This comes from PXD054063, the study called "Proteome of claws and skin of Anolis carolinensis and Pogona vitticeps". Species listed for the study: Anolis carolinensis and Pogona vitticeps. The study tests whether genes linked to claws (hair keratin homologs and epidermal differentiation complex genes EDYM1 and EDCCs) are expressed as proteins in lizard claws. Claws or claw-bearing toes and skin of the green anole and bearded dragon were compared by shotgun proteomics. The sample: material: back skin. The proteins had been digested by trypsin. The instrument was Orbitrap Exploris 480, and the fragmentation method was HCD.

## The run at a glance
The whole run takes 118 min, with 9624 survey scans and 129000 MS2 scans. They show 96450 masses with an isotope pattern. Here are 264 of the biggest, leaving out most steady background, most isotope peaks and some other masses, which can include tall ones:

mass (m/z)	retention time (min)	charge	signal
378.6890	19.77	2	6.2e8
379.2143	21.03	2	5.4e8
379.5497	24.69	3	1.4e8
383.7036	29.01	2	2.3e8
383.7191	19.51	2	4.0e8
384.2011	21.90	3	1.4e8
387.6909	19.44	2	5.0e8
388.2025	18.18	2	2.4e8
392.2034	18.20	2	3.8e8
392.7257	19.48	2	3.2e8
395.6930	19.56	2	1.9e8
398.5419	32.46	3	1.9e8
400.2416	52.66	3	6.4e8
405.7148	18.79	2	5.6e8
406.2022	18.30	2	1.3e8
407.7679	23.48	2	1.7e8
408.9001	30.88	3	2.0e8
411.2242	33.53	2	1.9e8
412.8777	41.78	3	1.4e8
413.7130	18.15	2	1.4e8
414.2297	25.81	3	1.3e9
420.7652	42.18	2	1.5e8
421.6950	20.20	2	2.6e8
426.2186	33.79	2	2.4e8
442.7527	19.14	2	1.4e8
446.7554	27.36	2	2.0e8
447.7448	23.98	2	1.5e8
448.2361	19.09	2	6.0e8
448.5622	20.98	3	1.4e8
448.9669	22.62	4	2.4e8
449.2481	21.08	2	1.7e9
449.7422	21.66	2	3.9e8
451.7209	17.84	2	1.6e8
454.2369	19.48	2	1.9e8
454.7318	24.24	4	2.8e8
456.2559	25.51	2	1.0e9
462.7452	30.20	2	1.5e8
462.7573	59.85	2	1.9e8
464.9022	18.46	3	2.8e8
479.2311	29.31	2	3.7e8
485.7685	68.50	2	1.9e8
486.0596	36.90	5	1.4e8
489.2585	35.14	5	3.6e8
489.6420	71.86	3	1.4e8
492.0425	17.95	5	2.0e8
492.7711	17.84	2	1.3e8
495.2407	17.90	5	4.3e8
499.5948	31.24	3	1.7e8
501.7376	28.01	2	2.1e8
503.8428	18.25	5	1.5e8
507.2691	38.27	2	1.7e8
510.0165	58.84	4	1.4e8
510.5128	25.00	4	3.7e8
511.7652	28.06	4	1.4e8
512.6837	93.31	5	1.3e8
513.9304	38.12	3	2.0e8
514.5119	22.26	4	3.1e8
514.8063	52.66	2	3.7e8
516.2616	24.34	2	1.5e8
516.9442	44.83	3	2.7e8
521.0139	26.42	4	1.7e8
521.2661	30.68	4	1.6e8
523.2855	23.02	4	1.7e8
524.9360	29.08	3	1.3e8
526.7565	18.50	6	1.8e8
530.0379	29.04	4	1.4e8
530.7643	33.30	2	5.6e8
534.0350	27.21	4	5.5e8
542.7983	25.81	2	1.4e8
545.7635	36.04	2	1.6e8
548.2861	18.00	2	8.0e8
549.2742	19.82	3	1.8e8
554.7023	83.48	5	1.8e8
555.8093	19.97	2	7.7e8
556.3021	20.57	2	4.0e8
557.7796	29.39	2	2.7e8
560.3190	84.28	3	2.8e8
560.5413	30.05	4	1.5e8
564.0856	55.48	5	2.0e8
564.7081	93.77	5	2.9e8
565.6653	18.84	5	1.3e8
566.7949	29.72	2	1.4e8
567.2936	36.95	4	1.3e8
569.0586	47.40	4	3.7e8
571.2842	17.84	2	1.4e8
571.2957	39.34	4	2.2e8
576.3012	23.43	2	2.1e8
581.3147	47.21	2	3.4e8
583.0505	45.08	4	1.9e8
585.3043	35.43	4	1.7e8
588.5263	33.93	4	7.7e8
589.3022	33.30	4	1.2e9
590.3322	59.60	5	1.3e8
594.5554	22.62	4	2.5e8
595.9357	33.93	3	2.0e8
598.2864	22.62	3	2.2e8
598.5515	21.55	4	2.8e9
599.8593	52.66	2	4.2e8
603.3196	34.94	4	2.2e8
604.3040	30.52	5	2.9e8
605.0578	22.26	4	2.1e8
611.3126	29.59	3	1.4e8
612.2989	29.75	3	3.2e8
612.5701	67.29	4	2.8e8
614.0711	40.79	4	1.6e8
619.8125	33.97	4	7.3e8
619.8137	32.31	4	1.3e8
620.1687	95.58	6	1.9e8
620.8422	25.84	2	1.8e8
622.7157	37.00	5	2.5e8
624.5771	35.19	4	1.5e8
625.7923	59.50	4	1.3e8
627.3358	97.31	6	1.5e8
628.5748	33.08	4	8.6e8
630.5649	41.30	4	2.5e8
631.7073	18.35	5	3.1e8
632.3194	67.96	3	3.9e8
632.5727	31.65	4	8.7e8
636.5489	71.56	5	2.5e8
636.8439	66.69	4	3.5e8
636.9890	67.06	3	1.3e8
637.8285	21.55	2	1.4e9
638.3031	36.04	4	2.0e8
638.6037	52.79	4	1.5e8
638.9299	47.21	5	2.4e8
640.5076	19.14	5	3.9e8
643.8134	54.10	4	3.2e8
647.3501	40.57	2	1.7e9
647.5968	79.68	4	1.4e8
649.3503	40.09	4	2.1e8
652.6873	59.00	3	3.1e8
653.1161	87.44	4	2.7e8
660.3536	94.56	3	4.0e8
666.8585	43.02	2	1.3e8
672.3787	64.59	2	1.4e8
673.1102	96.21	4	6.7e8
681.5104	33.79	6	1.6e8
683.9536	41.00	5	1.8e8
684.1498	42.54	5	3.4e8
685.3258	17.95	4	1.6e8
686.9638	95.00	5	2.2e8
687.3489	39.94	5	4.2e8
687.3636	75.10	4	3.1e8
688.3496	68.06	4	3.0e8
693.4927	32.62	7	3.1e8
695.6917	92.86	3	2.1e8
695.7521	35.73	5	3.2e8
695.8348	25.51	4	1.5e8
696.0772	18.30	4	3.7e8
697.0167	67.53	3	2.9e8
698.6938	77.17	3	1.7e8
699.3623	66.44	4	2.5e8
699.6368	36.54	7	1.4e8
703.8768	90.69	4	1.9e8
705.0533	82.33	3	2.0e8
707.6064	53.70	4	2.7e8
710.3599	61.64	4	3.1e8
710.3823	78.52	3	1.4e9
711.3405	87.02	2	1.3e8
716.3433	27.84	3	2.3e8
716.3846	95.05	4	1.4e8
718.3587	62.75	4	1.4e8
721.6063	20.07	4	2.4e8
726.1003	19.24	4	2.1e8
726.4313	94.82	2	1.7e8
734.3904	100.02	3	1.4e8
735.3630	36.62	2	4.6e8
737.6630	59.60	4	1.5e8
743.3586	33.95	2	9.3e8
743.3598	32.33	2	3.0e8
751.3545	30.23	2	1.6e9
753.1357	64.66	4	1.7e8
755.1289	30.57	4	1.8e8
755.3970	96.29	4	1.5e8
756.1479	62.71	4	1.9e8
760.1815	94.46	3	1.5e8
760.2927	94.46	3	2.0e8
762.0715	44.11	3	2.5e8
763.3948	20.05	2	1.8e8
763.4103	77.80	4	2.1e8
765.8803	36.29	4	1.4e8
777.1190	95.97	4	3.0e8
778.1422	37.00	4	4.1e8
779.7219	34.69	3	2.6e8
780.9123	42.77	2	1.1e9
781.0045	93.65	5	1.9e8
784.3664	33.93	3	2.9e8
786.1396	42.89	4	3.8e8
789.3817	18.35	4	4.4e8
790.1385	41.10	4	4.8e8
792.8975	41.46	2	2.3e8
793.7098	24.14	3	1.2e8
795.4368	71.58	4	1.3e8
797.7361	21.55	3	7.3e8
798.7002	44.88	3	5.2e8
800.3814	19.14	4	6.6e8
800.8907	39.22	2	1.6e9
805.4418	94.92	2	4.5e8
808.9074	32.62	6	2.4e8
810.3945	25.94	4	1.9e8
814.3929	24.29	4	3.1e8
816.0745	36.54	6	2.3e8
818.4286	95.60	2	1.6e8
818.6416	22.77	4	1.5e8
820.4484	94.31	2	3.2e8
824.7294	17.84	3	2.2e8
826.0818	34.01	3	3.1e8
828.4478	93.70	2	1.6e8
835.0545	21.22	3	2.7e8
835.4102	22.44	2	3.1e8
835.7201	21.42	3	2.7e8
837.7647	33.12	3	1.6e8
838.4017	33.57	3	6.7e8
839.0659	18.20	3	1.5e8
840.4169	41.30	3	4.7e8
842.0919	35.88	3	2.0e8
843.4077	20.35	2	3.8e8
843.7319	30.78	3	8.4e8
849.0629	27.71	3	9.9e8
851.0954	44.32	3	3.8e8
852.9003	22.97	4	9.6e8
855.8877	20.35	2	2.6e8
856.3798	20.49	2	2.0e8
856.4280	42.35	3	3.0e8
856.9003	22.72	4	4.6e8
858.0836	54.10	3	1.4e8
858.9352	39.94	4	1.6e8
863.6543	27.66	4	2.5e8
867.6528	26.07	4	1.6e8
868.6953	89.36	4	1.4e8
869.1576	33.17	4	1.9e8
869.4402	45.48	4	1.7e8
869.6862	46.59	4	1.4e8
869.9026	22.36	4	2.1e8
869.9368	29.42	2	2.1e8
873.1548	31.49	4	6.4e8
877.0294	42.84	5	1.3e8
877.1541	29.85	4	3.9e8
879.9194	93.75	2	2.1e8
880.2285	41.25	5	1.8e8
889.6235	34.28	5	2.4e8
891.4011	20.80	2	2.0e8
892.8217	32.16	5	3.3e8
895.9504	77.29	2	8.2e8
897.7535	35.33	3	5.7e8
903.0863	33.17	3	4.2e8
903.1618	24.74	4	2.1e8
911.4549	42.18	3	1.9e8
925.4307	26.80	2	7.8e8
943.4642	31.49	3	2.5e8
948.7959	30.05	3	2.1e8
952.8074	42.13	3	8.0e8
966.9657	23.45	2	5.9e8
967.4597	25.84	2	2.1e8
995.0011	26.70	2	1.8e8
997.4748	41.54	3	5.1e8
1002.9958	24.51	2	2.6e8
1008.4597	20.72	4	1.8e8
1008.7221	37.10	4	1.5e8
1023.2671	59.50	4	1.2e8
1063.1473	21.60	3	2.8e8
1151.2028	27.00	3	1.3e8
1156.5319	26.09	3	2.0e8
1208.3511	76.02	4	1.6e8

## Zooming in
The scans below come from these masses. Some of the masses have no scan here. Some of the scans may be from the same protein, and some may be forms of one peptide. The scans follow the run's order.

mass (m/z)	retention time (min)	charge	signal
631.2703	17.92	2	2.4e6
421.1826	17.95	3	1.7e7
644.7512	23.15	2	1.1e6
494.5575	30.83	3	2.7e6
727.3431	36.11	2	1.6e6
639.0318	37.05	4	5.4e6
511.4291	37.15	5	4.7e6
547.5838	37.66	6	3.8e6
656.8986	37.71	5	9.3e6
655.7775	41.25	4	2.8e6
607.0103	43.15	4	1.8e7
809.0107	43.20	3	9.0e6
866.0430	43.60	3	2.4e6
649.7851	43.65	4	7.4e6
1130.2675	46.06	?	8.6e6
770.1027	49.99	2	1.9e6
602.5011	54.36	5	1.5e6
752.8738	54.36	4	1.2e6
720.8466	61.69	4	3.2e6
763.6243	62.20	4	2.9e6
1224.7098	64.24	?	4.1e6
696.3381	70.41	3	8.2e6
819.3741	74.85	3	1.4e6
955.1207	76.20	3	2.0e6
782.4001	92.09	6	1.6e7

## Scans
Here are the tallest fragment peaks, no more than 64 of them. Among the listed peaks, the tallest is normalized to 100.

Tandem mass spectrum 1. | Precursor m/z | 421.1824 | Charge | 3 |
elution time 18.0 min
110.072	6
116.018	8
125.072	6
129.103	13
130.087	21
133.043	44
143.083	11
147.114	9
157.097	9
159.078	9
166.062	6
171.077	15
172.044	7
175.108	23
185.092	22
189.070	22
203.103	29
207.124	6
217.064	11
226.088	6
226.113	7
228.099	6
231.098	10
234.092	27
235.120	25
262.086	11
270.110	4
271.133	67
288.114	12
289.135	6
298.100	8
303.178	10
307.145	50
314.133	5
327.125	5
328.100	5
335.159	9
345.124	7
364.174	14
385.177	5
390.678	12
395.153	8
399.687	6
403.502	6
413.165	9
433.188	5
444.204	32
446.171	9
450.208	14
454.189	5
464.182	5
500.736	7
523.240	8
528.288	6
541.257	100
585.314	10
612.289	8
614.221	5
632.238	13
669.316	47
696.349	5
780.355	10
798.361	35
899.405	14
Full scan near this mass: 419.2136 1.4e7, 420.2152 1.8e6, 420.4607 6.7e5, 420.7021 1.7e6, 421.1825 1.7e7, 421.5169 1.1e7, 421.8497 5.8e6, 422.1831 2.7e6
Proposed peptides:
1) C(cam)TTTEGAPHC(cam)K (0.99)
Protein: Four and a half LIM domains protein 1 (FHL1, A0A6J0V5X6)
Assigned peaks: [(110.07, "immonium H"), (129.10, "y1-H2O"), (130.09, "y1-NH3"), (133.04, "a1"), (147.11, "y1"), (175.11, "int TT-CO"), (185.09, "int TT-H2O"), (203.10, "int TT"), (207.12, "int PH-CO"), (231.10, "int TE"), (234.09, "a2"), (235.12, "int PH"), (262.09, "b2"), (271.13, "y4(2+)"), (289.14, "y2-H2O"), (298.10, "int HC(cam)"), (307.15, "y2"), (335.16, "y6(2+)"), (345.12, "b3-H2O"), (390.68, "y7-H2O(2+)"), (395.15, "int PHC(cam)"), (399.69, "y7(2+)"), (444.20, "y3"), (446.17, "b4-H2O"), (450.21, "y8(2+)"), (464.18, "b4"), (500.74, "y9(2+)"), (541.26, "y4"), (612.29, "y5"), (632.24, "b6-H2O"), (669.32, "y6"), (780.36, "y7-H2O"), (798.36, "y7"), (899.41, "y8")]

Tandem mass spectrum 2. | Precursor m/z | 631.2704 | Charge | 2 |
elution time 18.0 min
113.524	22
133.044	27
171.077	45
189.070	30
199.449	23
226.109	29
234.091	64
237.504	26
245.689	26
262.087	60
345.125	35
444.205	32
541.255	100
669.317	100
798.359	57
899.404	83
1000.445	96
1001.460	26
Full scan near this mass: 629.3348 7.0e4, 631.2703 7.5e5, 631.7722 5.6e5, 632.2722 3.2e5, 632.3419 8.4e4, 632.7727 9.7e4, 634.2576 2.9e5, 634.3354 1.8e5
Same neutral mass as scan 1, in a different charge state and at about the same time. The peaks in common include scan 1's b2, y3, y4, y6, y7 and y8.
Proposed peptides:
1) C(cam)TTTEGAPHC(cam)K (0.99)
Protein: Four and a half LIM domains protein 1 (FHL1, A0A6J0V5X6)
Assigned peaks: [(133.04, "a1"), (234.09, "a2"), (262.09, "b2"), (345.13, "b3-H2O"), (444.21, "y3"), (541.26, "y4"), (669.32, "y6"), (798.36, "y7"), (899.40, "y8")]

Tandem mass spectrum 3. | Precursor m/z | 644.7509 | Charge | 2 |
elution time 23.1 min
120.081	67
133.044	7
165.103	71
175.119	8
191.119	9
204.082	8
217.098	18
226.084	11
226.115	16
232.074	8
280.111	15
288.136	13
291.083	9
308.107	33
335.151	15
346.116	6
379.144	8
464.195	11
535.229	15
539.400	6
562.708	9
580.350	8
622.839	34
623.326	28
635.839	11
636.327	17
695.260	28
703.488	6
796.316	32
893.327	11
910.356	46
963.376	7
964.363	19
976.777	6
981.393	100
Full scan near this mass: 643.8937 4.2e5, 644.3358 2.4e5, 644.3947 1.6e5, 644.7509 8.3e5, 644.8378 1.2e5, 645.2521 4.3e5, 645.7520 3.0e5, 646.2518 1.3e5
Proposed peptides:
1) FC(cam)ANTC(cam)AEC(cam)R (0.99)
Protein: Four and a half LIM domains protein 1 (FHL1, A0A6J0V5X6)
Assigned peaks: [(120.08, "immonium F"), (133.04, "immonium C(cam)"), (175.12, "y1"), (204.08, "int C(cam)A-CO"), (232.07, "int C(cam)A"), (280.11, "a2"), (308.11, "b2"), (335.15, "y2"), (379.14, "b3"), (464.20, "y3"), (535.23, "y4"), (562.71, "y9-NH3(2+)"), (695.26, "y5"), (796.32, "y6"), (893.33, "y7-NH3"), (910.36, "y7"), (963.38, "y8-H2O"), (964.36, "y8-NH3"), (981.39, "y8")]

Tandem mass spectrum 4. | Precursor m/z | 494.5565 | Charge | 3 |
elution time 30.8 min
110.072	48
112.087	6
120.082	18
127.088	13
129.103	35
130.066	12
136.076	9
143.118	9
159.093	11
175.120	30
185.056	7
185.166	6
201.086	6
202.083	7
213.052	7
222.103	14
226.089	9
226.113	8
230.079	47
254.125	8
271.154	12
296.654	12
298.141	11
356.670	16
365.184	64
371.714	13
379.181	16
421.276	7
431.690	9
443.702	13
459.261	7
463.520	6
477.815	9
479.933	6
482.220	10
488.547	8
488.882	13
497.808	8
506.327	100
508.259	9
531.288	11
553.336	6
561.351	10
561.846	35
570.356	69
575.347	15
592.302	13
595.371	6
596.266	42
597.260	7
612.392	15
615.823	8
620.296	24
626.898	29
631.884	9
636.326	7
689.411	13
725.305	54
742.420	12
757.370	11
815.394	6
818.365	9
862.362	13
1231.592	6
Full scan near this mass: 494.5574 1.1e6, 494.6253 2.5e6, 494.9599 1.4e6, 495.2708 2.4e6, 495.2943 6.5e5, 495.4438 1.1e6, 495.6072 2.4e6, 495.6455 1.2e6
Proposed peptides:
1) NRYWHENC(cam)FR (0.99)
Protein: Four and a half LIM domains protein 1 (FHL1, A0A6J0V5X6)
Assigned peaks: [(110.07, "immonium H"), (112.09, "immonium R-NH3"), (120.08, "immonium F"), (136.08, "immonium Y"), (159.09, "immonium W"), (175.12, "y1"), (254.13, "b2-NH3"), (271.15, "b2"), (379.18, "b5(2+)"), (431.69, "y6(2+)"), (443.70, "b6(2+)"), (482.22, "y3"), (488.55, "prec-H2O(3+)"), (488.88, "prec-NH3(3+)"), (592.30, "a4"), (596.27, "y4"), (597.26, "y8-H2O(2+)"), (620.30, "b4"), (725.31, "y5"), (862.36, "y6")]

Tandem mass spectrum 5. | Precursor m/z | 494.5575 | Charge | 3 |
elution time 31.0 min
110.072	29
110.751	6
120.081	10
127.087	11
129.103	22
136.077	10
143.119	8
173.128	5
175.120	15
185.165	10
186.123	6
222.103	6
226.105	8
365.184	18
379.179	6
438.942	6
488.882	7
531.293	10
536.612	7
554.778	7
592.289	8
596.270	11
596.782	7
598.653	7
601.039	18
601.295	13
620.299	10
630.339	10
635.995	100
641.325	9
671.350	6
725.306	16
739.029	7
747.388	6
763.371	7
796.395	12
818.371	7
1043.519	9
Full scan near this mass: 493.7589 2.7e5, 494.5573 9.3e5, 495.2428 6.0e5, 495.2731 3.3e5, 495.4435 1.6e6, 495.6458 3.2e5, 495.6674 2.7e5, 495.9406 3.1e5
The same precursor as scan 4 and at about the same time. Shared peaks include that scan's b4, b5(2+), y1, y4 and y5.
Proposed peptides:
1) NRYWHENC(cam)FR (0.98)
Protein: Four and a half LIM domains protein 1 (FHL1, A0A6J0V5X6)
Assigned peaks: [(110.07, "immonium H"), (120.08, "immonium F"), (136.08, "b2(2+)"), (175.12, "y1"), (379.18, "b5(2+)"), (488.88, "prec-NH3(3+)"), (596.27, "y4"), (620.30, "b4"), (725.31, "y5")]

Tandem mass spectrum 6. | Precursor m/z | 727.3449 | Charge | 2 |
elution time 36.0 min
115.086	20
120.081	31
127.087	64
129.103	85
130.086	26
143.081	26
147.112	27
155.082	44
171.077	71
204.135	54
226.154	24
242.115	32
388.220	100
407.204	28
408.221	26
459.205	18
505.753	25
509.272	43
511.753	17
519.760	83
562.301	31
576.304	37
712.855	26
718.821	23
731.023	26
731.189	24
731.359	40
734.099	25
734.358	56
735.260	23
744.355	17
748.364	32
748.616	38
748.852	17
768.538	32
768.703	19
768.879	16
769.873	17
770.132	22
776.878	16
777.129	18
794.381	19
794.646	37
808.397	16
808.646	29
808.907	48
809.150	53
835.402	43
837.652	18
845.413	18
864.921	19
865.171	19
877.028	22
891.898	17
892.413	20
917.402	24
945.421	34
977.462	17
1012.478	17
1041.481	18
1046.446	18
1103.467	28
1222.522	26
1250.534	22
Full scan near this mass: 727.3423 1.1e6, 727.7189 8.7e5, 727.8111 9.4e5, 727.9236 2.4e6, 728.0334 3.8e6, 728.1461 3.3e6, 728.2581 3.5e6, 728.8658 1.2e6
Proposed peptides:
1) C(cam)SGC(cam)RNPITGFGK (0.99)
Protein: Four and a half LIM domains protein 1 (FHL1, A0A6J0V5X6)
Assigned peaks: [(120.08, "immonium F"), (129.10, "y1-H2O"), (130.09, "y1-NH3"), (147.11, "y1"), (204.14, "y2"), (408.22, "y4"), (509.27, "y5"), (718.82, "prec-NH3(2+)"), (735.26, "b6"), (1046.45, "b9"), (1103.47, "b10"), (1250.53, "b11")]

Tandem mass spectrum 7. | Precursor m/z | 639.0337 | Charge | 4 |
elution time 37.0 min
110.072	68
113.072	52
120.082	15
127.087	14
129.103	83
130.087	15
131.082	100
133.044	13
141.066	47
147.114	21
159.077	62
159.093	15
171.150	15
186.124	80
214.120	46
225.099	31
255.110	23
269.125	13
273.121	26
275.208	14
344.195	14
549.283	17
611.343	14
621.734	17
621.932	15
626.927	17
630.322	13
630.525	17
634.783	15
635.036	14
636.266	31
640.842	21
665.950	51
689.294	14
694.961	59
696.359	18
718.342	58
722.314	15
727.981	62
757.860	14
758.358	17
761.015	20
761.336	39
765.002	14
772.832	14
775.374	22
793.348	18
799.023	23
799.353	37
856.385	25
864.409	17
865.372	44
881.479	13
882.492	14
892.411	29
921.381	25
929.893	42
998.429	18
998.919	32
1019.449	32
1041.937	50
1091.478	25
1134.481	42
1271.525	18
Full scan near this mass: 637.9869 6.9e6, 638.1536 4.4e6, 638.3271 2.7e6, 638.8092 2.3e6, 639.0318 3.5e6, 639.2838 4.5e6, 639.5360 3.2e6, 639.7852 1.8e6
Proposed peptides:
1) GTNVVSHEGQSWHDYC(cam)FNC(cam)KK (0.99)
Protein: Four and a half LIM domains protein 1 (FHL1, A0A6J0V5X6)
Assigned peaks: [(110.07, "immonium H"), (120.08, "immonium F"), (129.10, "y1-H2O"), (130.09, "y1-NH3"), (131.08, "a2"), (133.04, "immonium C(cam)"), (141.07, "b2-H2O"), (147.11, "y1"), (159.08, "b2"), (159.09, "immonium W"), (186.12, "int NV-CO"), (214.12, "int NV"), (225.10, "int SH"), (255.11, "b3-H2O"), (273.12, "b3"), (275.21, "y2"), (549.28, "y4"), (634.78, "prec-NH3(4+)"), (635.04, "prec-NH3(4+) isotope"), (636.27, "y9(2+)"), (665.95, "y15(3+)"), (694.96, "y16(3+)"), (696.36, "y5"), (727.98, "y17(3+)"), (761.02, "y18(3+)"), (772.83, "y11(2+)"), (799.02, "y19(3+)"), (799.35, "y19(3+) isotope"), (856.39, "y6"), (865.37, "y13(2+)"), (921.38, "y14-NH3(2+)"), (929.89, "y14(2+)"), (998.43, "y15(2+)"), (1019.45, "y7"), (1041.94, "y16(2+)"), (1091.48, "y17(2+)"), (1134.48, "y8"), (1271.53, "y9")]

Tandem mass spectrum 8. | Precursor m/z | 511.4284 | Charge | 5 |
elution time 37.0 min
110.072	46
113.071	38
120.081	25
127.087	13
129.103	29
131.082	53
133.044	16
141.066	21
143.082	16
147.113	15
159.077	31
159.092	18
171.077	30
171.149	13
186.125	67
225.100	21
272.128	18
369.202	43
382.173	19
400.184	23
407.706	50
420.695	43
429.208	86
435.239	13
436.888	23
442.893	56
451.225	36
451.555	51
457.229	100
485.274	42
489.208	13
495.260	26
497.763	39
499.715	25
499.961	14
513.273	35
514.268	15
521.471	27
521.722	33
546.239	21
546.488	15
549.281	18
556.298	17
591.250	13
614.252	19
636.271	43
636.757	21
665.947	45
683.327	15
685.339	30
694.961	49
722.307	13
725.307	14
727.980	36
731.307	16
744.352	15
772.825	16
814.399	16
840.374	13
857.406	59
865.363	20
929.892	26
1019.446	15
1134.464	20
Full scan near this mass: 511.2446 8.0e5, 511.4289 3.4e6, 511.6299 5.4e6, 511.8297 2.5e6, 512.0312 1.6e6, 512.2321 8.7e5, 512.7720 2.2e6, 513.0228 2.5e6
Same neutral mass as scan 7, at another charge and at about the same time. Shared peaks include that scan's y8, y9(2+), y11(2+), y13(2+), y14(2+), y15(3+), y16(3+) and y17(3+).
Proposed peptides:
1) GTNVVSHEGQSWHDYC(cam)FNC(cam)KK (0.99)
Protein: Four and a half LIM domains protein 1 (FHL1, A0A6J0V5X6)
Assigned peaks: [(110.07, "immonium H"), (120.08, "immonium F"), (129.10, "y1-H2O"), (131.08, "a2"), (133.04, "immonium C(cam)"), (141.07, "b2-H2O"), (147.11, "y1"), (159.08, "b2"), (159.09, "immonium W"), (435.24, "y3"), (549.28, "y4"), (636.27, "y9(2+)"), (665.95, "y15(3+)"), (694.96, "y16(3+)"), (727.98, "y17(3+)"), (772.83, "y11(2+)"), (865.36, "y13(2+)"), (929.89, "y14(2+)"), (1019.45, "y7"), (1134.46, "y8")]

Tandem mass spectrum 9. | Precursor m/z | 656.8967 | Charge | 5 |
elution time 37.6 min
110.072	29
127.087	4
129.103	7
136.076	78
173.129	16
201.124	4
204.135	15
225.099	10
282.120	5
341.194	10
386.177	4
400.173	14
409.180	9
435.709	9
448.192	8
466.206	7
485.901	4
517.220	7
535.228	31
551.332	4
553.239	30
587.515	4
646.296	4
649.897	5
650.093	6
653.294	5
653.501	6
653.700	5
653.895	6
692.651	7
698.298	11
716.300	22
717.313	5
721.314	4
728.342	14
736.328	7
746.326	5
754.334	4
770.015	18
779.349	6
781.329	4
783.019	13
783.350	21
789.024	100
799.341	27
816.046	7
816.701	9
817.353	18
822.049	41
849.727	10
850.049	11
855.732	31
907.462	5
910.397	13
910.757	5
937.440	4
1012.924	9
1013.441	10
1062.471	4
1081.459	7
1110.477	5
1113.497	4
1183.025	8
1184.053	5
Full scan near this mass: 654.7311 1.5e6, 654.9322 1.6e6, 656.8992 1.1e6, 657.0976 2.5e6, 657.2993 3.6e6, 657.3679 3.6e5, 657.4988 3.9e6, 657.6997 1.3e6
Proposed peptides:
1) HSGPSSYTVGTMSDRFDC(cam)HYC(cam)RQPLHGK (0.99)
Protein: Four and a half LIM domains protein 1 (FHL1, A0A6J0V5X6)
Assigned peaks: [(110.07, "immonium H"), (129.10, "y1-H2O"), (136.08, "immonium Y"), (173.13, "int TV-CO"), (201.12, "int TV"), (204.14, "y2"), (225.10, "b2"), (282.12, "b3"), (341.19, "y3"), (400.17, "b8-H2O(2+)"), (409.18, "b8(2+)"), (448.19, "b5-H2O"), (466.21, "b5"), (485.90, "y11(3+)"), (535.23, "b6-H2O"), (551.33, "y5"), (553.24, "b6"), (653.29, "prec-H2O(5+)"), (653.50, "prec-NH3(5+)"), (653.70, "prec-NH3(5+) isotope"), (653.90, "prec-NH3(5+) 2nd isotope"), (692.65, "y16(3+)"), (698.30, "b7-H2O"), (716.30, "b7"), (728.34, "y11(2+)"), (736.33, "y17(3+)"), (770.02, "y18(3+)"), (789.02, "y19(3+)"), (799.34, "b8-H2O"), (817.35, "b8"), (822.05, "y20(3+)"), (855.73, "y21(3+)"), (937.44, "y14(2+)"), (1183.03, "y19(2+)")]

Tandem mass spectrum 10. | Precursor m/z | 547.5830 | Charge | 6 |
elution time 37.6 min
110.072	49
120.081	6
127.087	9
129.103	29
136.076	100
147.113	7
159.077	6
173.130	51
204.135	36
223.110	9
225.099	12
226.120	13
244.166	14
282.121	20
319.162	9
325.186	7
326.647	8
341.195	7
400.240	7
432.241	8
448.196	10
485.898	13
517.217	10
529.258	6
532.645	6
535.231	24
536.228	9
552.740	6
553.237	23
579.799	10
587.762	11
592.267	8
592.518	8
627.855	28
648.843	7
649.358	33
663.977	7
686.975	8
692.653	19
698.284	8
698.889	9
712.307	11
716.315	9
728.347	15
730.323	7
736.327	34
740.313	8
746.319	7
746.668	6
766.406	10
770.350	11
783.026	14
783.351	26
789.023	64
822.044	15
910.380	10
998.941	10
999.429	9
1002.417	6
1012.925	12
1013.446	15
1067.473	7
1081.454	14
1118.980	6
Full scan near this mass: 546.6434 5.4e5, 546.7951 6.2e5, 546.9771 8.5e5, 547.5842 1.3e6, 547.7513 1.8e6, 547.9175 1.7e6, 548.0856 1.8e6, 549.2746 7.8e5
Same neutral mass as scan 9, in a different charge state and at about the same time. Recurring here: that scan's y2, y3, y11(2+), y11(3+), y16(3+), y17(3+), y19(3+) and y20(3+).
Proposed peptides:
1) HSGPSSYTVGTMSDRFDC(cam)HYC(cam)RQPLHGK (0.90)
Protein: Four and a half LIM domains protein 1 (FHL1, A0A6J0V5X6)
Assigned peaks: [(110.07, "immonium H"), (120.08, "immonium F"), (129.10, "y1-H2O"), (136.08, "immonium Y"), (147.11, "y1"), (159.08, "int GT"), (204.14, "y2"), (225.10, "b2"), (226.12, "int QP"), (282.12, "b3"), (341.20, "y3"), (448.20, "b5-H2O"), (485.90, "y11(3+)"), (535.23, "b6-H2O"), (553.24, "b6"), (579.80, "y9(2+)"), (692.65, "y16(3+)"), (728.35, "y11(2+)"), (736.33, "y17(3+)"), (789.02, "y19(3+)"), (822.04, "y20(3+)")]

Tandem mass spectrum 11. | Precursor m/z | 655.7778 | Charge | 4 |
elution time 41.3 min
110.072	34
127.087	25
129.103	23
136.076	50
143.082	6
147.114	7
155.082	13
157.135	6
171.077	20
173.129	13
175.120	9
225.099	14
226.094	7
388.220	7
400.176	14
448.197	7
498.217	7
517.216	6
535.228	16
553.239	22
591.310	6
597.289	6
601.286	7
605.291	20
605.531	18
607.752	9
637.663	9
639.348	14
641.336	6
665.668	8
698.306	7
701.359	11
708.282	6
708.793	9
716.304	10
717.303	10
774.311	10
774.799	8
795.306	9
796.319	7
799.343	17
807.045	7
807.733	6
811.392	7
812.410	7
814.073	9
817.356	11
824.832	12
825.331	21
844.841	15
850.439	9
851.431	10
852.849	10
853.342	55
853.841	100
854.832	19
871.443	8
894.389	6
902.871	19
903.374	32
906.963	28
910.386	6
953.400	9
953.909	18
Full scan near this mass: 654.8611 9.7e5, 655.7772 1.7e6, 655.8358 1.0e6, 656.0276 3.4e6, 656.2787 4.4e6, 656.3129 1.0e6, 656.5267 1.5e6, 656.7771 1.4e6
Compared with scan 9, this peptide measures about 660.37 Da lighter. Shared peaks include that scan's b2, b6, b7 and b8. Moved by the same mass, divided by the ion's charge: that scan's y19(2+) to 852.85 (y13(2+) here).
Proposed peptides:
1) HSGPSSYTVGTMSDRFDC(cam)HYC(cam)R (0.90)
Protein: Four and a half LIM domains protein 1 (FHL1, A0A6J0V5X6)
Assigned peaks: [(110.07, "immonium H"), (136.08, "immonium Y"), (175.12, "y1"), (225.10, "b2"), (400.18, "b8-H2O(2+)"), (448.20, "b5-H2O"), (498.22, "y3"), (535.23, "b6-H2O"), (553.24, "b6"), (698.31, "b7-H2O"), (708.28, "y10(2+)"), (716.30, "b7"), (795.31, "y5"), (799.34, "y20(3+)"), (817.36, "b8"), (852.85, "y13(2+)")]

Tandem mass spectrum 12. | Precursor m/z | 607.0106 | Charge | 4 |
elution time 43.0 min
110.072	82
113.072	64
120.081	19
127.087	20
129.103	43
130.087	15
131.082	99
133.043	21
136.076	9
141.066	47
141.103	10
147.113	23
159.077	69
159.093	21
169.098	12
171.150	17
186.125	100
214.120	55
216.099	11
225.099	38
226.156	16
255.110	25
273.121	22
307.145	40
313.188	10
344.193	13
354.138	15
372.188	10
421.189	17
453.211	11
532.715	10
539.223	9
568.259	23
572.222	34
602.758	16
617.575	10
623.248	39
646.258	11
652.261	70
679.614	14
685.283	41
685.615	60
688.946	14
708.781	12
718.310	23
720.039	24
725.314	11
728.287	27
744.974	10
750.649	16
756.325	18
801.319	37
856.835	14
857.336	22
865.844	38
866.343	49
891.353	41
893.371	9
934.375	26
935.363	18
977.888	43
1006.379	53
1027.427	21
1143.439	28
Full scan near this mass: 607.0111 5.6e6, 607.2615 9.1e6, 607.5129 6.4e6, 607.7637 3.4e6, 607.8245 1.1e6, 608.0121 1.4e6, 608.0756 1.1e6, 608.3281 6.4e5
Relative to scan 8, this peptide measures about 128.09 Da lighter. Recurring here: that scan's b2 and y1. Shifted by that mass, divided by the ion's charge: scan 8's y3 to 307.15 (y2 here), y4 to 421.19 (y3 here), y7 to 891.35 (y6 here), y8 to 1006.38 (y7 here), y9(2+) to 572.22 (y8(2+) here).
Proposed peptides:
1) GTNVVSHEGQSWHDYC(cam)FNC(cam)K (0.99)
Protein: Four and a half LIM domains protein 1 (FHL1, A0A6J0V5X6)
Assigned peaks: [(110.07, "immonium H"), (120.08, "immonium F"), (129.10, "y1-H2O"), (130.09, "y1-NH3"), (131.08, "a2"), (133.04, "immonium C(cam)"), (136.08, "immonium Y"), (141.07, "b2-H2O"), (147.11, "y1"), (159.08, "b2"), (159.09, "immonium W"), (186.13, "int NV-CO"), (214.12, "int NV"), (216.10, "int TN"), (225.10, "int SH"), (255.11, "b3-H2O"), (273.12, "b3"), (307.15, "y2"), (313.19, "int NVV"), (344.19, "a4"), (372.19, "b4"), (421.19, "y3"), (453.21, "int VSHE"), (568.26, "y4"), (572.22, "y8(2+)"), (602.76, "prec-NH3(4+)"), (623.25, "y14(3+)"), (652.26, "y15(3+)"), (685.28, "y16(3+)"), (685.62, "y16(3+) isotope"), (708.78, "y10(2+)"), (718.31, "y17(3+)"), (728.29, "y5"), (756.33, "y18(3+)"), (801.32, "y12(2+)"), (856.84, "y13-H2O(2+)"), (857.34, "y13-NH3(2+)"), (865.84, "y13(2+)"), (866.34, "y13(2+) isotope"), (891.35, "y6"), (934.38, "y14(2+)"), (977.89, "y15(2+)"), (1006.38, "y7"), (1027.43, "y16(2+)"), (1143.44, "y8")]

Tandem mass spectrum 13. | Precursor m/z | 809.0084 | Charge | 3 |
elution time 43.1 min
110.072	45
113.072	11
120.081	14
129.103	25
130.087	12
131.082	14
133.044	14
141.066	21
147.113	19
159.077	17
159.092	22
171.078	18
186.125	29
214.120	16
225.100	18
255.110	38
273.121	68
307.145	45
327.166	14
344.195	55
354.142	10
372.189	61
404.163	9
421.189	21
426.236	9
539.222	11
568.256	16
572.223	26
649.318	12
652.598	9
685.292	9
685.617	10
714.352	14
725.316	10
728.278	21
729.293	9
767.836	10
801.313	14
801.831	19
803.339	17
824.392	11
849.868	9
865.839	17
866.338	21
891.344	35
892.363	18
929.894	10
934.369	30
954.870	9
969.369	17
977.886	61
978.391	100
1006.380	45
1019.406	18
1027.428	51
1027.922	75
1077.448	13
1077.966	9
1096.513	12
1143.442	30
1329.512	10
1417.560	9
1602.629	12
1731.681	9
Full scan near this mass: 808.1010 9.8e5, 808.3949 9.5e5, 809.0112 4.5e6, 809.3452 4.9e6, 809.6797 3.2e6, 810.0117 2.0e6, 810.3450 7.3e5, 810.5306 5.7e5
The same neutral mass as scan 12, at another charge and at about the same time. Recurring here: that scan's y7, y8, y8(2+), y12(2+), y13(2+), y14(2+), y15(2+) and y16(2+).
Proposed peptides:
1) GTNVVSHEGQSWHDYC(cam)FNC(cam)K (0.99)
Protein: Four and a half LIM domains protein 1 (FHL1, A0A6J0V5X6)
Assigned peaks: [(110.07, "immonium H"), (120.08, "immonium F"), (129.10, "y1-H2O"), (130.09, "y1-NH3"), (131.08, "a2"), (133.04, "immonium C(cam)"), (141.07, "b2-H2O"), (147.11, "y1"), (159.08, "b2"), (159.09, "immonium W"), (186.13, "int NV-CO"), (214.12, "int NV"), (225.10, "int SH"), (255.11, "b3-H2O"), (273.12, "b3"), (307.15, "y2"), (344.20, "a4"), (354.14, "int SHE"), (372.19, "b4"), (404.16, "y3-NH3"), (421.19, "y3"), (568.26, "y4"), (572.22, "y8(2+)"), (767.84, "b14(2+)"), (801.31, "y12(2+)"), (803.34, "prec-NH3(3+)"), (824.39, "b8"), (865.84, "y13(2+)"), (866.34, "y13(2+) isotope"), (891.34, "y6"), (934.37, "y14(2+)"), (969.37, "y15-NH3(2+)"), (977.89, "y15(2+)"), (978.39, "y15(2+) isotope"), (1006.38, "y7"), (1027.43, "y16(2+)"), (1027.92, "y16(2+) isotope"), (1096.51, "b11"), (1143.44, "y8"), (1329.51, "y9")]

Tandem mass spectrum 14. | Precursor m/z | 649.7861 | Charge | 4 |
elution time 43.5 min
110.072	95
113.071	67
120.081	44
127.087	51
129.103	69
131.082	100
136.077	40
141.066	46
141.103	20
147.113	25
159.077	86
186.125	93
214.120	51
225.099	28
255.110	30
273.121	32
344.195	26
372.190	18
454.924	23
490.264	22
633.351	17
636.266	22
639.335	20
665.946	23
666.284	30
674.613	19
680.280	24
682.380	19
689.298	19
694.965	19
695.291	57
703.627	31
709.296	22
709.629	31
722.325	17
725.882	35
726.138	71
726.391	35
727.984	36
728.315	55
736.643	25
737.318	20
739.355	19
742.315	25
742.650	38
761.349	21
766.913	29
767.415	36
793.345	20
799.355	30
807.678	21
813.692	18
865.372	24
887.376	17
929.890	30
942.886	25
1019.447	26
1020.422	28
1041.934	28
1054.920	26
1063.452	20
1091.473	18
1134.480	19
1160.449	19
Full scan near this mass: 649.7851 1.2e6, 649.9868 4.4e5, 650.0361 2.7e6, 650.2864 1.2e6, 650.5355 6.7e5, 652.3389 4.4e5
Proposed peptides: unidentified

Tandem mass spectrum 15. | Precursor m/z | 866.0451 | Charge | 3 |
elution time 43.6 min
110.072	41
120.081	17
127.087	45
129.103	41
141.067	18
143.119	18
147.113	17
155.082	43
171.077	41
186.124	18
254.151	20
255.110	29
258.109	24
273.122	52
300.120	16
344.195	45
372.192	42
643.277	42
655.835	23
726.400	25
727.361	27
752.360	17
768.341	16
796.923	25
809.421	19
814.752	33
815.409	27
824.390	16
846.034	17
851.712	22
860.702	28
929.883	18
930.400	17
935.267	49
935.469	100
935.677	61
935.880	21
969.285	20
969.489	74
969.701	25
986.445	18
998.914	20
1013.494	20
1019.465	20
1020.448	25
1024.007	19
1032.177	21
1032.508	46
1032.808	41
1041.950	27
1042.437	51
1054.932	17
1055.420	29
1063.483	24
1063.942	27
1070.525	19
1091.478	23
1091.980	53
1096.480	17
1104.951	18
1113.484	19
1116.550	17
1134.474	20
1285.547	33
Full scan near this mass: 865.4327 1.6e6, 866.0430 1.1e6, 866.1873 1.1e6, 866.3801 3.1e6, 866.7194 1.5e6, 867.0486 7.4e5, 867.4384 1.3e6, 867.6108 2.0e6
Proposed peptides: no confident match

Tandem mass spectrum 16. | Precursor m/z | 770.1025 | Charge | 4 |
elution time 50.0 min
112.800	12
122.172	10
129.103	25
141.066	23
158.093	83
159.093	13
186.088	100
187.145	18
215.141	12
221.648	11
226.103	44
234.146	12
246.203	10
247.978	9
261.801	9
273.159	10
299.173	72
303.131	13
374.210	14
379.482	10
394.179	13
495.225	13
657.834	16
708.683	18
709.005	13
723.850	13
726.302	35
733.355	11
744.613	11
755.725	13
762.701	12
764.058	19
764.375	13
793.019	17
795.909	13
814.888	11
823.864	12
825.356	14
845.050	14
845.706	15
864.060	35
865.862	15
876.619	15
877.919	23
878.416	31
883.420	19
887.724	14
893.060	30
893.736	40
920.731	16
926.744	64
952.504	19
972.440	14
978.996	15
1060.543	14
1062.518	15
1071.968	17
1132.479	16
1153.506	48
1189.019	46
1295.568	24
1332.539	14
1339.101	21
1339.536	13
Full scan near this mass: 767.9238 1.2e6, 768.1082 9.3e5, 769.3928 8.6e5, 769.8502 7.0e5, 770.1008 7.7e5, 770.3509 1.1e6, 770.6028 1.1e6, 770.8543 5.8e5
Proposed peptides:
1) NAITSGGVAYQERPYHAEC(cam)FVC(cam)ATC(cam)SK selected as M+1 (0.99)
Protein: Four and a half LIM domains protein 1 (FHL1, A0A6J0V5X6)
Assigned peaks: [(129.10, "y1-H2O"), (158.09, "a2"), (186.09, "b2"), (187.15, "int IT-CO"), (215.14, "int IT"), (234.15, "y2"), (299.17, "b3"), (303.13, "int TSGG"), (394.18, "y3"), (495.23, "y4"), (726.30, "y6"), (793.02, "y19(3+)"), (825.36, "y7"), (845.05, "y21(3+)"), (864.06, "y22(3+)"), (893.06, "y23(3+)"), (926.74, "y24(3+)"), (972.44, "y8"), (1062.52, "b11"), (1071.97, "y17(2+)"), (1132.48, "y9"), (1153.51, "y18(2+)"), (1189.02, "y19(2+)"), (1295.57, "y22(2+)"), (1332.54, "y11"), (1339.10, "y23(2+)")]

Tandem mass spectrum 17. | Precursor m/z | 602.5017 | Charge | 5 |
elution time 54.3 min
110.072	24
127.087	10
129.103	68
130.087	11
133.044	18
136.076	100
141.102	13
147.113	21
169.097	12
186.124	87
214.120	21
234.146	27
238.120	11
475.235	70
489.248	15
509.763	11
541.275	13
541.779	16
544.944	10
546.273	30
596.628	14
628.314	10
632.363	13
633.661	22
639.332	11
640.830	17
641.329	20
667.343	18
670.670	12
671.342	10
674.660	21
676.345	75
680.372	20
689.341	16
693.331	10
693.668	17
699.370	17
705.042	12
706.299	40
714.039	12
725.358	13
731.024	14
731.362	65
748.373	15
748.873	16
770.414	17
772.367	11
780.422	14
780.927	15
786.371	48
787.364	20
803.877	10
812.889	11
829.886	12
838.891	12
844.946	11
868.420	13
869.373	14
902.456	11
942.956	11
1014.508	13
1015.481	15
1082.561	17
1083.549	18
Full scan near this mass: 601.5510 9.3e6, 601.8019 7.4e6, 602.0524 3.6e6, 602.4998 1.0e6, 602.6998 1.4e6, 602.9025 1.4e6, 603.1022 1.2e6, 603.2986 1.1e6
Proposed peptides:
1) KC(cam)SIPLANKPFVYHNEQIYC(cam)APC(cam)AK (0.90)
Protein: Four and a half LIM domains protein 1 (FHL1, A0A6J0V5X6)
Assigned peaks: [(110.07, "immonium H"), (129.10, "y1-H2O"), (130.09, "y1-NH3"), (133.04, "immonium C(cam)"), (136.08, "immonium Y"), (147.11, "y1"), (238.12, "y4(2+)"), (475.24, "y4"), (489.25, "b4"), (546.27, "y5"), (633.66, "b16(3+)"), (676.35, "b17(3+)"), (706.30, "y6"), (714.04, "b18(3+)"), (770.41, "b7"), (869.37, "y7")]

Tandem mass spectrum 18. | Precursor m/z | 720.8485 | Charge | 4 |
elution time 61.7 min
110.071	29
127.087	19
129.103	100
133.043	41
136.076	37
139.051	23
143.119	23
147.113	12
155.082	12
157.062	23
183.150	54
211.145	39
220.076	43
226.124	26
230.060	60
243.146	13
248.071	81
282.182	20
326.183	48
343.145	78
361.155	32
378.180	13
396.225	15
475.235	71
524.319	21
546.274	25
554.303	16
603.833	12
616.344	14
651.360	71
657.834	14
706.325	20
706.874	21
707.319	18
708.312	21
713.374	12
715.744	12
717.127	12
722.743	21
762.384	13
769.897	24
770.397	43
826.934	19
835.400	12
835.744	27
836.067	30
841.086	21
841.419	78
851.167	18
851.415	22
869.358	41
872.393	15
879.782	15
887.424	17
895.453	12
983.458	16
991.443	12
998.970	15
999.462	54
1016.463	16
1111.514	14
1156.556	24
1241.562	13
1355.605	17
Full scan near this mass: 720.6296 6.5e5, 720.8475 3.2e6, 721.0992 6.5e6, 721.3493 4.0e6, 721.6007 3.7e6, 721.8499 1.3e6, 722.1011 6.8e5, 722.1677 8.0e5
Against scan 17, the neutral mass is about 128.11 Da lighter. Shared peaks include that scan's y1, y4, y5 and y7.
Proposed peptides:
1) C(cam)SIPLANKPFVYHNEQIYC(cam)APC(cam)AK (0.90)
Protein: Four and a half LIM domains protein 1 (FHL1, A0A6J0V5X6)
Assigned peaks: [(110.07, "immonium H"), (129.10, "y1-H2O"), (133.04, "a1"), (136.08, "immonium Y"), (147.11, "y1"), (220.08, "a2"), (230.06, "b2-H2O"), (248.07, "b2"), (282.18, "int PLA"), (343.15, "b3-H2O"), (361.16, "b3"), (378.18, "y3"), (396.23, "int PLAN"), (475.24, "y4"), (524.32, "int PLANK"), (546.27, "y5"), (869.36, "y7"), (998.97, "y16(2+)"), (1111.51, "y18-NH3(2+)")]

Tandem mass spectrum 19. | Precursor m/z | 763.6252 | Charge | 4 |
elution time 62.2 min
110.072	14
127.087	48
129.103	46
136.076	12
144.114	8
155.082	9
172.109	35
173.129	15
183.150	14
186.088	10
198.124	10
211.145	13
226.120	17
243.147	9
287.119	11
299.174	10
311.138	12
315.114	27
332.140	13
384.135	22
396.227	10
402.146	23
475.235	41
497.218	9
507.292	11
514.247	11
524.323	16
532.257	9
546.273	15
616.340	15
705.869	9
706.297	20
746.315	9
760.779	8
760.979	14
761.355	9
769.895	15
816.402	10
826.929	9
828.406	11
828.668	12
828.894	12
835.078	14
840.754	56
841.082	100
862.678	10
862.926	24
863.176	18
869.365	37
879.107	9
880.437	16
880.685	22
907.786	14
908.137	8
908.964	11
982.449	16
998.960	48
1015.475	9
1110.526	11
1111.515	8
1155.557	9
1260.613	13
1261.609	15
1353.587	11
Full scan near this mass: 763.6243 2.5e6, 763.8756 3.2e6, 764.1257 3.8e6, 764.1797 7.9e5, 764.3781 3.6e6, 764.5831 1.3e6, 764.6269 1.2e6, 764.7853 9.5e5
Compared with scan 17, this peptide measures about 43.00 Da heavier. Recurring here: scan 17's y4, y5, y6 and y7. Shifted by that mass: scan 17's b4 to 532.26.
Proposed peptides:
1) K(carb)C(cam)SIPLANKPFVYHNEQIYC(cam)APC(cam)AK (0.65)
2) (carb)-KC(cam)SIPLANKPFVYHNEQIYC(cam)APC(cam)AK (0.25)
Protein: Four and a half LIM domains protein 1 (FHL1, A0A6J0V5X6)
Assigned peaks (best match): [(110.07, "immonium H"), (129.10, "y1-H2O"), (136.08, "immonium Y"), (144.11, "a1"), (299.17, "int LAN"), (315.11, "b2-NH3"), (332.14, "b2"), (396.23, "int PLAN"), (402.15, "b3-NH3"), (475.24, "y4"), (514.25, "b4-H2O"), (524.32, "int PLANK"), (532.26, "b4"), (546.27, "y5"), (706.30, "y6"), (840.75, "y21(3+)"), (841.08, "y21(3+) isotope"), (869.37, "y7"), (982.45, "y8"), (998.96, "y16(2+)"), (1110.53, "y9"), (1111.52, "y18-NH3(2+)"), (1155.56, "y19(2+)"), (1260.61, "y21(2+)"), (1353.59, "y11")]

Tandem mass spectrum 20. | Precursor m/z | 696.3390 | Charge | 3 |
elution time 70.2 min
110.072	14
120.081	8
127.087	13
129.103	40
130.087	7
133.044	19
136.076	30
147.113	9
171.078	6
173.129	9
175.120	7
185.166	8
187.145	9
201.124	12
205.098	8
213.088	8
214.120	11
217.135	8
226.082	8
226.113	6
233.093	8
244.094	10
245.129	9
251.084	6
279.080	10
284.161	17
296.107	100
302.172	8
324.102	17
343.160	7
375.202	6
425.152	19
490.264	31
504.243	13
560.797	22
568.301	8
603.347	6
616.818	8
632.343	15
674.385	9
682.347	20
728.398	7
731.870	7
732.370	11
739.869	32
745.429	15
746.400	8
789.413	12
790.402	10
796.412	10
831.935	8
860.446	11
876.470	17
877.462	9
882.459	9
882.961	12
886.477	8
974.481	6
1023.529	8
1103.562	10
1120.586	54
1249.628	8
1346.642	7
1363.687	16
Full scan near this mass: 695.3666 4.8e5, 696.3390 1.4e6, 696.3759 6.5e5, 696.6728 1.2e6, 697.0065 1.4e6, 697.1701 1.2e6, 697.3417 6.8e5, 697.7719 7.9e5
Proposed peptides:
1) C(cam)YTSLVNEPFMLKENNK (0.99)
Protein: Four and a half LIM domains protein 1 (FHL1, A0A6J0V5X6)
Assigned peaks: [(120.08, "immonium F"), (129.10, "y1-H2O"), (130.09, "y1-NH3"), (133.04, "a1"), (136.08, "immonium Y"), (147.11, "y1"), (173.13, "int SL-CO"), (201.12, "int SL"), (214.12, "int VN"), (217.14, "int PF-CO"), (226.08, "int NE-H2O"), (244.09, "int NE"), (245.13, "int PF"), (284.16, "int TSL-H2O"), (296.11, "a2"), (302.17, "int TSL"), (324.10, "b2"), (375.20, "y3"), (425.15, "b3"), (504.24, "y4"), (560.80, "y9(2+)"), (616.82, "y10-NH3(2+)"), (632.34, "y5"), (682.35, "y11(2+)"), (728.40, "y6-NH3"), (731.87, "y12(2+)"), (732.37, "y12(2+) isotope"), (745.43, "y6"), (746.40, "int PFMLKE"), (831.94, "y14(2+)"), (876.47, "y7"), (882.46, "y15(2+)"), (882.96, "y15(2+) isotope"), (1023.53, "y8"), (1103.56, "y9-NH3"), (1120.59, "y9"), (1249.63, "y10"), (1346.64, "y11-NH3"), (1363.69, "y11")]

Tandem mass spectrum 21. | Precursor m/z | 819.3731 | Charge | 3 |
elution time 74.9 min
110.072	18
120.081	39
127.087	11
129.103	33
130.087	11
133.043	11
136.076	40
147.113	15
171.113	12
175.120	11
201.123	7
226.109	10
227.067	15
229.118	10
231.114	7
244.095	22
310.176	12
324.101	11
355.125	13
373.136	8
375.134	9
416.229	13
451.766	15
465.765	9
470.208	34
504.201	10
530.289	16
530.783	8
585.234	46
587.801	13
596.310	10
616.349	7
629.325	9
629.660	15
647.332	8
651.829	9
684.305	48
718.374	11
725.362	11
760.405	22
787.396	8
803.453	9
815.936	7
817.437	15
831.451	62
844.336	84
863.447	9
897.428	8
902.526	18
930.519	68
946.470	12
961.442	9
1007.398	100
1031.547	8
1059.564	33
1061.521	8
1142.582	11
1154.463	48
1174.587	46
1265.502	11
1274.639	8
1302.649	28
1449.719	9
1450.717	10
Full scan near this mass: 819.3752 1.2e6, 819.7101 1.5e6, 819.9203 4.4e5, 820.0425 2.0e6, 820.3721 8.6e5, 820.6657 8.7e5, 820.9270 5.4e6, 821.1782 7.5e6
Proposed peptides:
1) LGGQRFTAVEDQFYC(cam)VDC(cam)YK (0.99)
Protein: Four and a half LIM domains protein 1 (FHL1, A0A6J0V5X6)
Assigned peaks: [(120.08, "immonium F"), (129.10, "y1-H2O"), (130.09, "y1-NH3"), (133.04, "immonium C(cam)"), (136.08, "immonium Y"), (147.11, "y1"), (171.11, "b2"), (201.12, "int VE-CO"), (229.12, "int VE"), (244.10, "int DQ"), (310.18, "y2"), (324.10, "int YC(cam)"), (355.13, "int EDQ-H2O"), (373.14, "int EDQ"), (375.13, "int C(cam)VD"), (416.23, "b8(2+)"), (465.77, "b9(2+)"), (470.21, "y3"), (504.20, "y7(2+)"), (530.29, "b10(2+)"), (585.23, "y4"), (587.80, "b11(2+)"), (651.83, "b12(2+)"), (684.31, "y5"), (725.36, "b13(2+)"), (803.45, "a8"), (831.45, "b8"), (844.34, "y6"), (902.53, "a9"), (930.52, "b9"), (1007.40, "y7"), (1059.56, "b10"), (1154.46, "y8"), (1174.59, "b11"), (1265.50, "y9-NH3"), (1302.65, "b12"), (1449.72, "b13"), (1450.72, "b13 isotope")]

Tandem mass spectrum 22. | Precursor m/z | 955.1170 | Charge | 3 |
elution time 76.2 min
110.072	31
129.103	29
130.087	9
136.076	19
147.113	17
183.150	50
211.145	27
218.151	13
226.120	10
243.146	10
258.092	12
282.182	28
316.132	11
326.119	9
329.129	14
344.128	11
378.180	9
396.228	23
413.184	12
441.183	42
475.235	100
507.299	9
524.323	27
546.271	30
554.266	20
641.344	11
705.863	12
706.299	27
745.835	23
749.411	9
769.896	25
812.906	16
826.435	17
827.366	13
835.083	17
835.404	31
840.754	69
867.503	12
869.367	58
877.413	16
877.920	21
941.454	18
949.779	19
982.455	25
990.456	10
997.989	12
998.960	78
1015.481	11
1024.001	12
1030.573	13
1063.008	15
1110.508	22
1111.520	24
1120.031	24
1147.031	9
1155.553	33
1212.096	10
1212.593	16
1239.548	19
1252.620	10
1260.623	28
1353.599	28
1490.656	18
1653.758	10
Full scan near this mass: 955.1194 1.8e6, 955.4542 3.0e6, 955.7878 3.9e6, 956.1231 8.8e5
Compared with scan 18, this peptide measures about 17.04 Da lighter. Shared peaks include scan 18's y1, y3, y4, y5, y7 and y16(2+). Shifted by that mass: that scan's b3 to 344.13.
Proposed peptides:
1) C(pyrocam)SIPLANKPFVYHNEQIYC(cam)APC(cam)AK (0.70)
Protein: Four and a half LIM domains protein 1 (FHL1, A0A6J0V5X6), if the peptide is right
Assigned peaks: [(110.07, "immonium H"), (129.10, "y1-H2O"), (130.09, "y1-NH3"), (136.08, "immonium Y"), (147.11, "y1"), (183.15, "int IP-CO"), (211.15, "int IP"), (218.15, "y2"), (243.15, "int NK"), (258.09, "int PC(cam)"), (282.18, "int PLA"), (316.13, "a3"), (326.12, "b3-H2O"), (329.13, "int C(cam)AP"), (344.13, "b3"), (378.18, "y3"), (396.23, "int PLAN"), (413.18, "a4"), (441.18, "b4"), (475.24, "y4"), (524.32, "int PLANK"), (546.27, "y5"), (554.27, "b5"), (706.30, "y6"), (745.84, "y12(2+)"), (812.91, "b14(2+)"), (827.37, "y13(2+)"), (869.37, "y7"), (941.45, "b16(2+)"), (982.46, "y8"), (990.46, "y16-NH3(2+)"), (997.99, "b17(2+)"), (998.96, "y16(2+)"), (1063.01, "y17(2+)"), (1110.51, "y9"), (1111.52, "y18-NH3(2+)"), (1120.03, "y18(2+)"), (1147.03, "y19-NH3(2+)"), (1155.55, "y19(2+)"), (1212.10, "y20(2+)"), (1212.59, "y20(2+) isotope"), (1239.55, "y10"), (1260.62, "y21(2+)"), (1353.60, "y11"), (1490.66, "y12")]

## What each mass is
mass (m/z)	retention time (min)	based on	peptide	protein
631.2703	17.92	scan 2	C(cam)TTTEGAPHC(cam)K	FHL1
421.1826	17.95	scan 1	C(cam)TTTEGAPHC(cam)K	FHL1
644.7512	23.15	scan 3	FC(cam)ANTC(cam)AEC(cam)R	FHL1
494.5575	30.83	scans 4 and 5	NRYWHENC(cam)FR	FHL1
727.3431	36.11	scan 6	C(cam)SGC(cam)RNPITGFGK	FHL1
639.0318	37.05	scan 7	GTNVVSHEGQSWHDYC(cam)FNC(cam)KK	FHL1
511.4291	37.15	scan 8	GTNVVSHEGQSWHDYC(cam)FNC(cam)KK	FHL1
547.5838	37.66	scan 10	HSGPSSYTVGTMSDRFDC(cam)HYC(cam)RQPLHGK	FHL1
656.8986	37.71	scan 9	HSGPSSYTVGTMSDRFDC(cam)HYC(cam)RQPLHGK	FHL1
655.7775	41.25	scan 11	HSGPSSYTVGTMSDRFDC(cam)HYC(cam)R	FHL1
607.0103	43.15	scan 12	GTNVVSHEGQSWHDYC(cam)FNC(cam)K	FHL1
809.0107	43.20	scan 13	GTNVVSHEGQSWHDYC(cam)FNC(cam)K	FHL1
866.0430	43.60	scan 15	unknown	-
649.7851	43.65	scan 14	unknown	-
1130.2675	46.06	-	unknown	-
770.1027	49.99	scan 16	NAITSGGVAYQERPYHAEC(cam)FVC(cam)ATC(cam)SK selected as M+1	FHL1
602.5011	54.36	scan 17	KC(cam)SIPLANKPFVYHNEQIYC(cam)APC(cam)AK	FHL1
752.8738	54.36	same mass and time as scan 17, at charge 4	KC(cam)SIPLANKPFVYHNEQIYC(cam)APC(cam)AK	FHL1
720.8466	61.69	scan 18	C(cam)SIPLANKPFVYHNEQIYC(cam)APC(cam)AK	FHL1
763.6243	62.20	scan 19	K(carb)C(cam)SIPLANKPFVYHNEQIYC(cam)APC(cam)AK (site uncertain)	FHL1
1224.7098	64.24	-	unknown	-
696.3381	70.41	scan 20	C(cam)YTSLVNEPFMLKENNK	FHL1
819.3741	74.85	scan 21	LGGQRFTAVEDQFYC(cam)VDC(cam)YK	FHL1
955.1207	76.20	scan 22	C(pyrocam)SIPLANKPFVYHNEQIYC(cam)APC(cam)AK (uncertain)	FHL1, if the peptide is right
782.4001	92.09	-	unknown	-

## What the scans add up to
- Scans 1, 2, 3, 4, 5, 6, 7, 8, 9, 10, 11, 12, 13, 16, 17, 18, 19, 20 and 21: 13 peptides of Four and a half LIM domains protein 1 (FHL1, A0A6J0V5X6). These scans cover residues 6-33, 51-60, 74-83, 87-103, 109-119, 184-210, 212-231 and 238-295 of its 297 residues. Scan 22 may belong here too.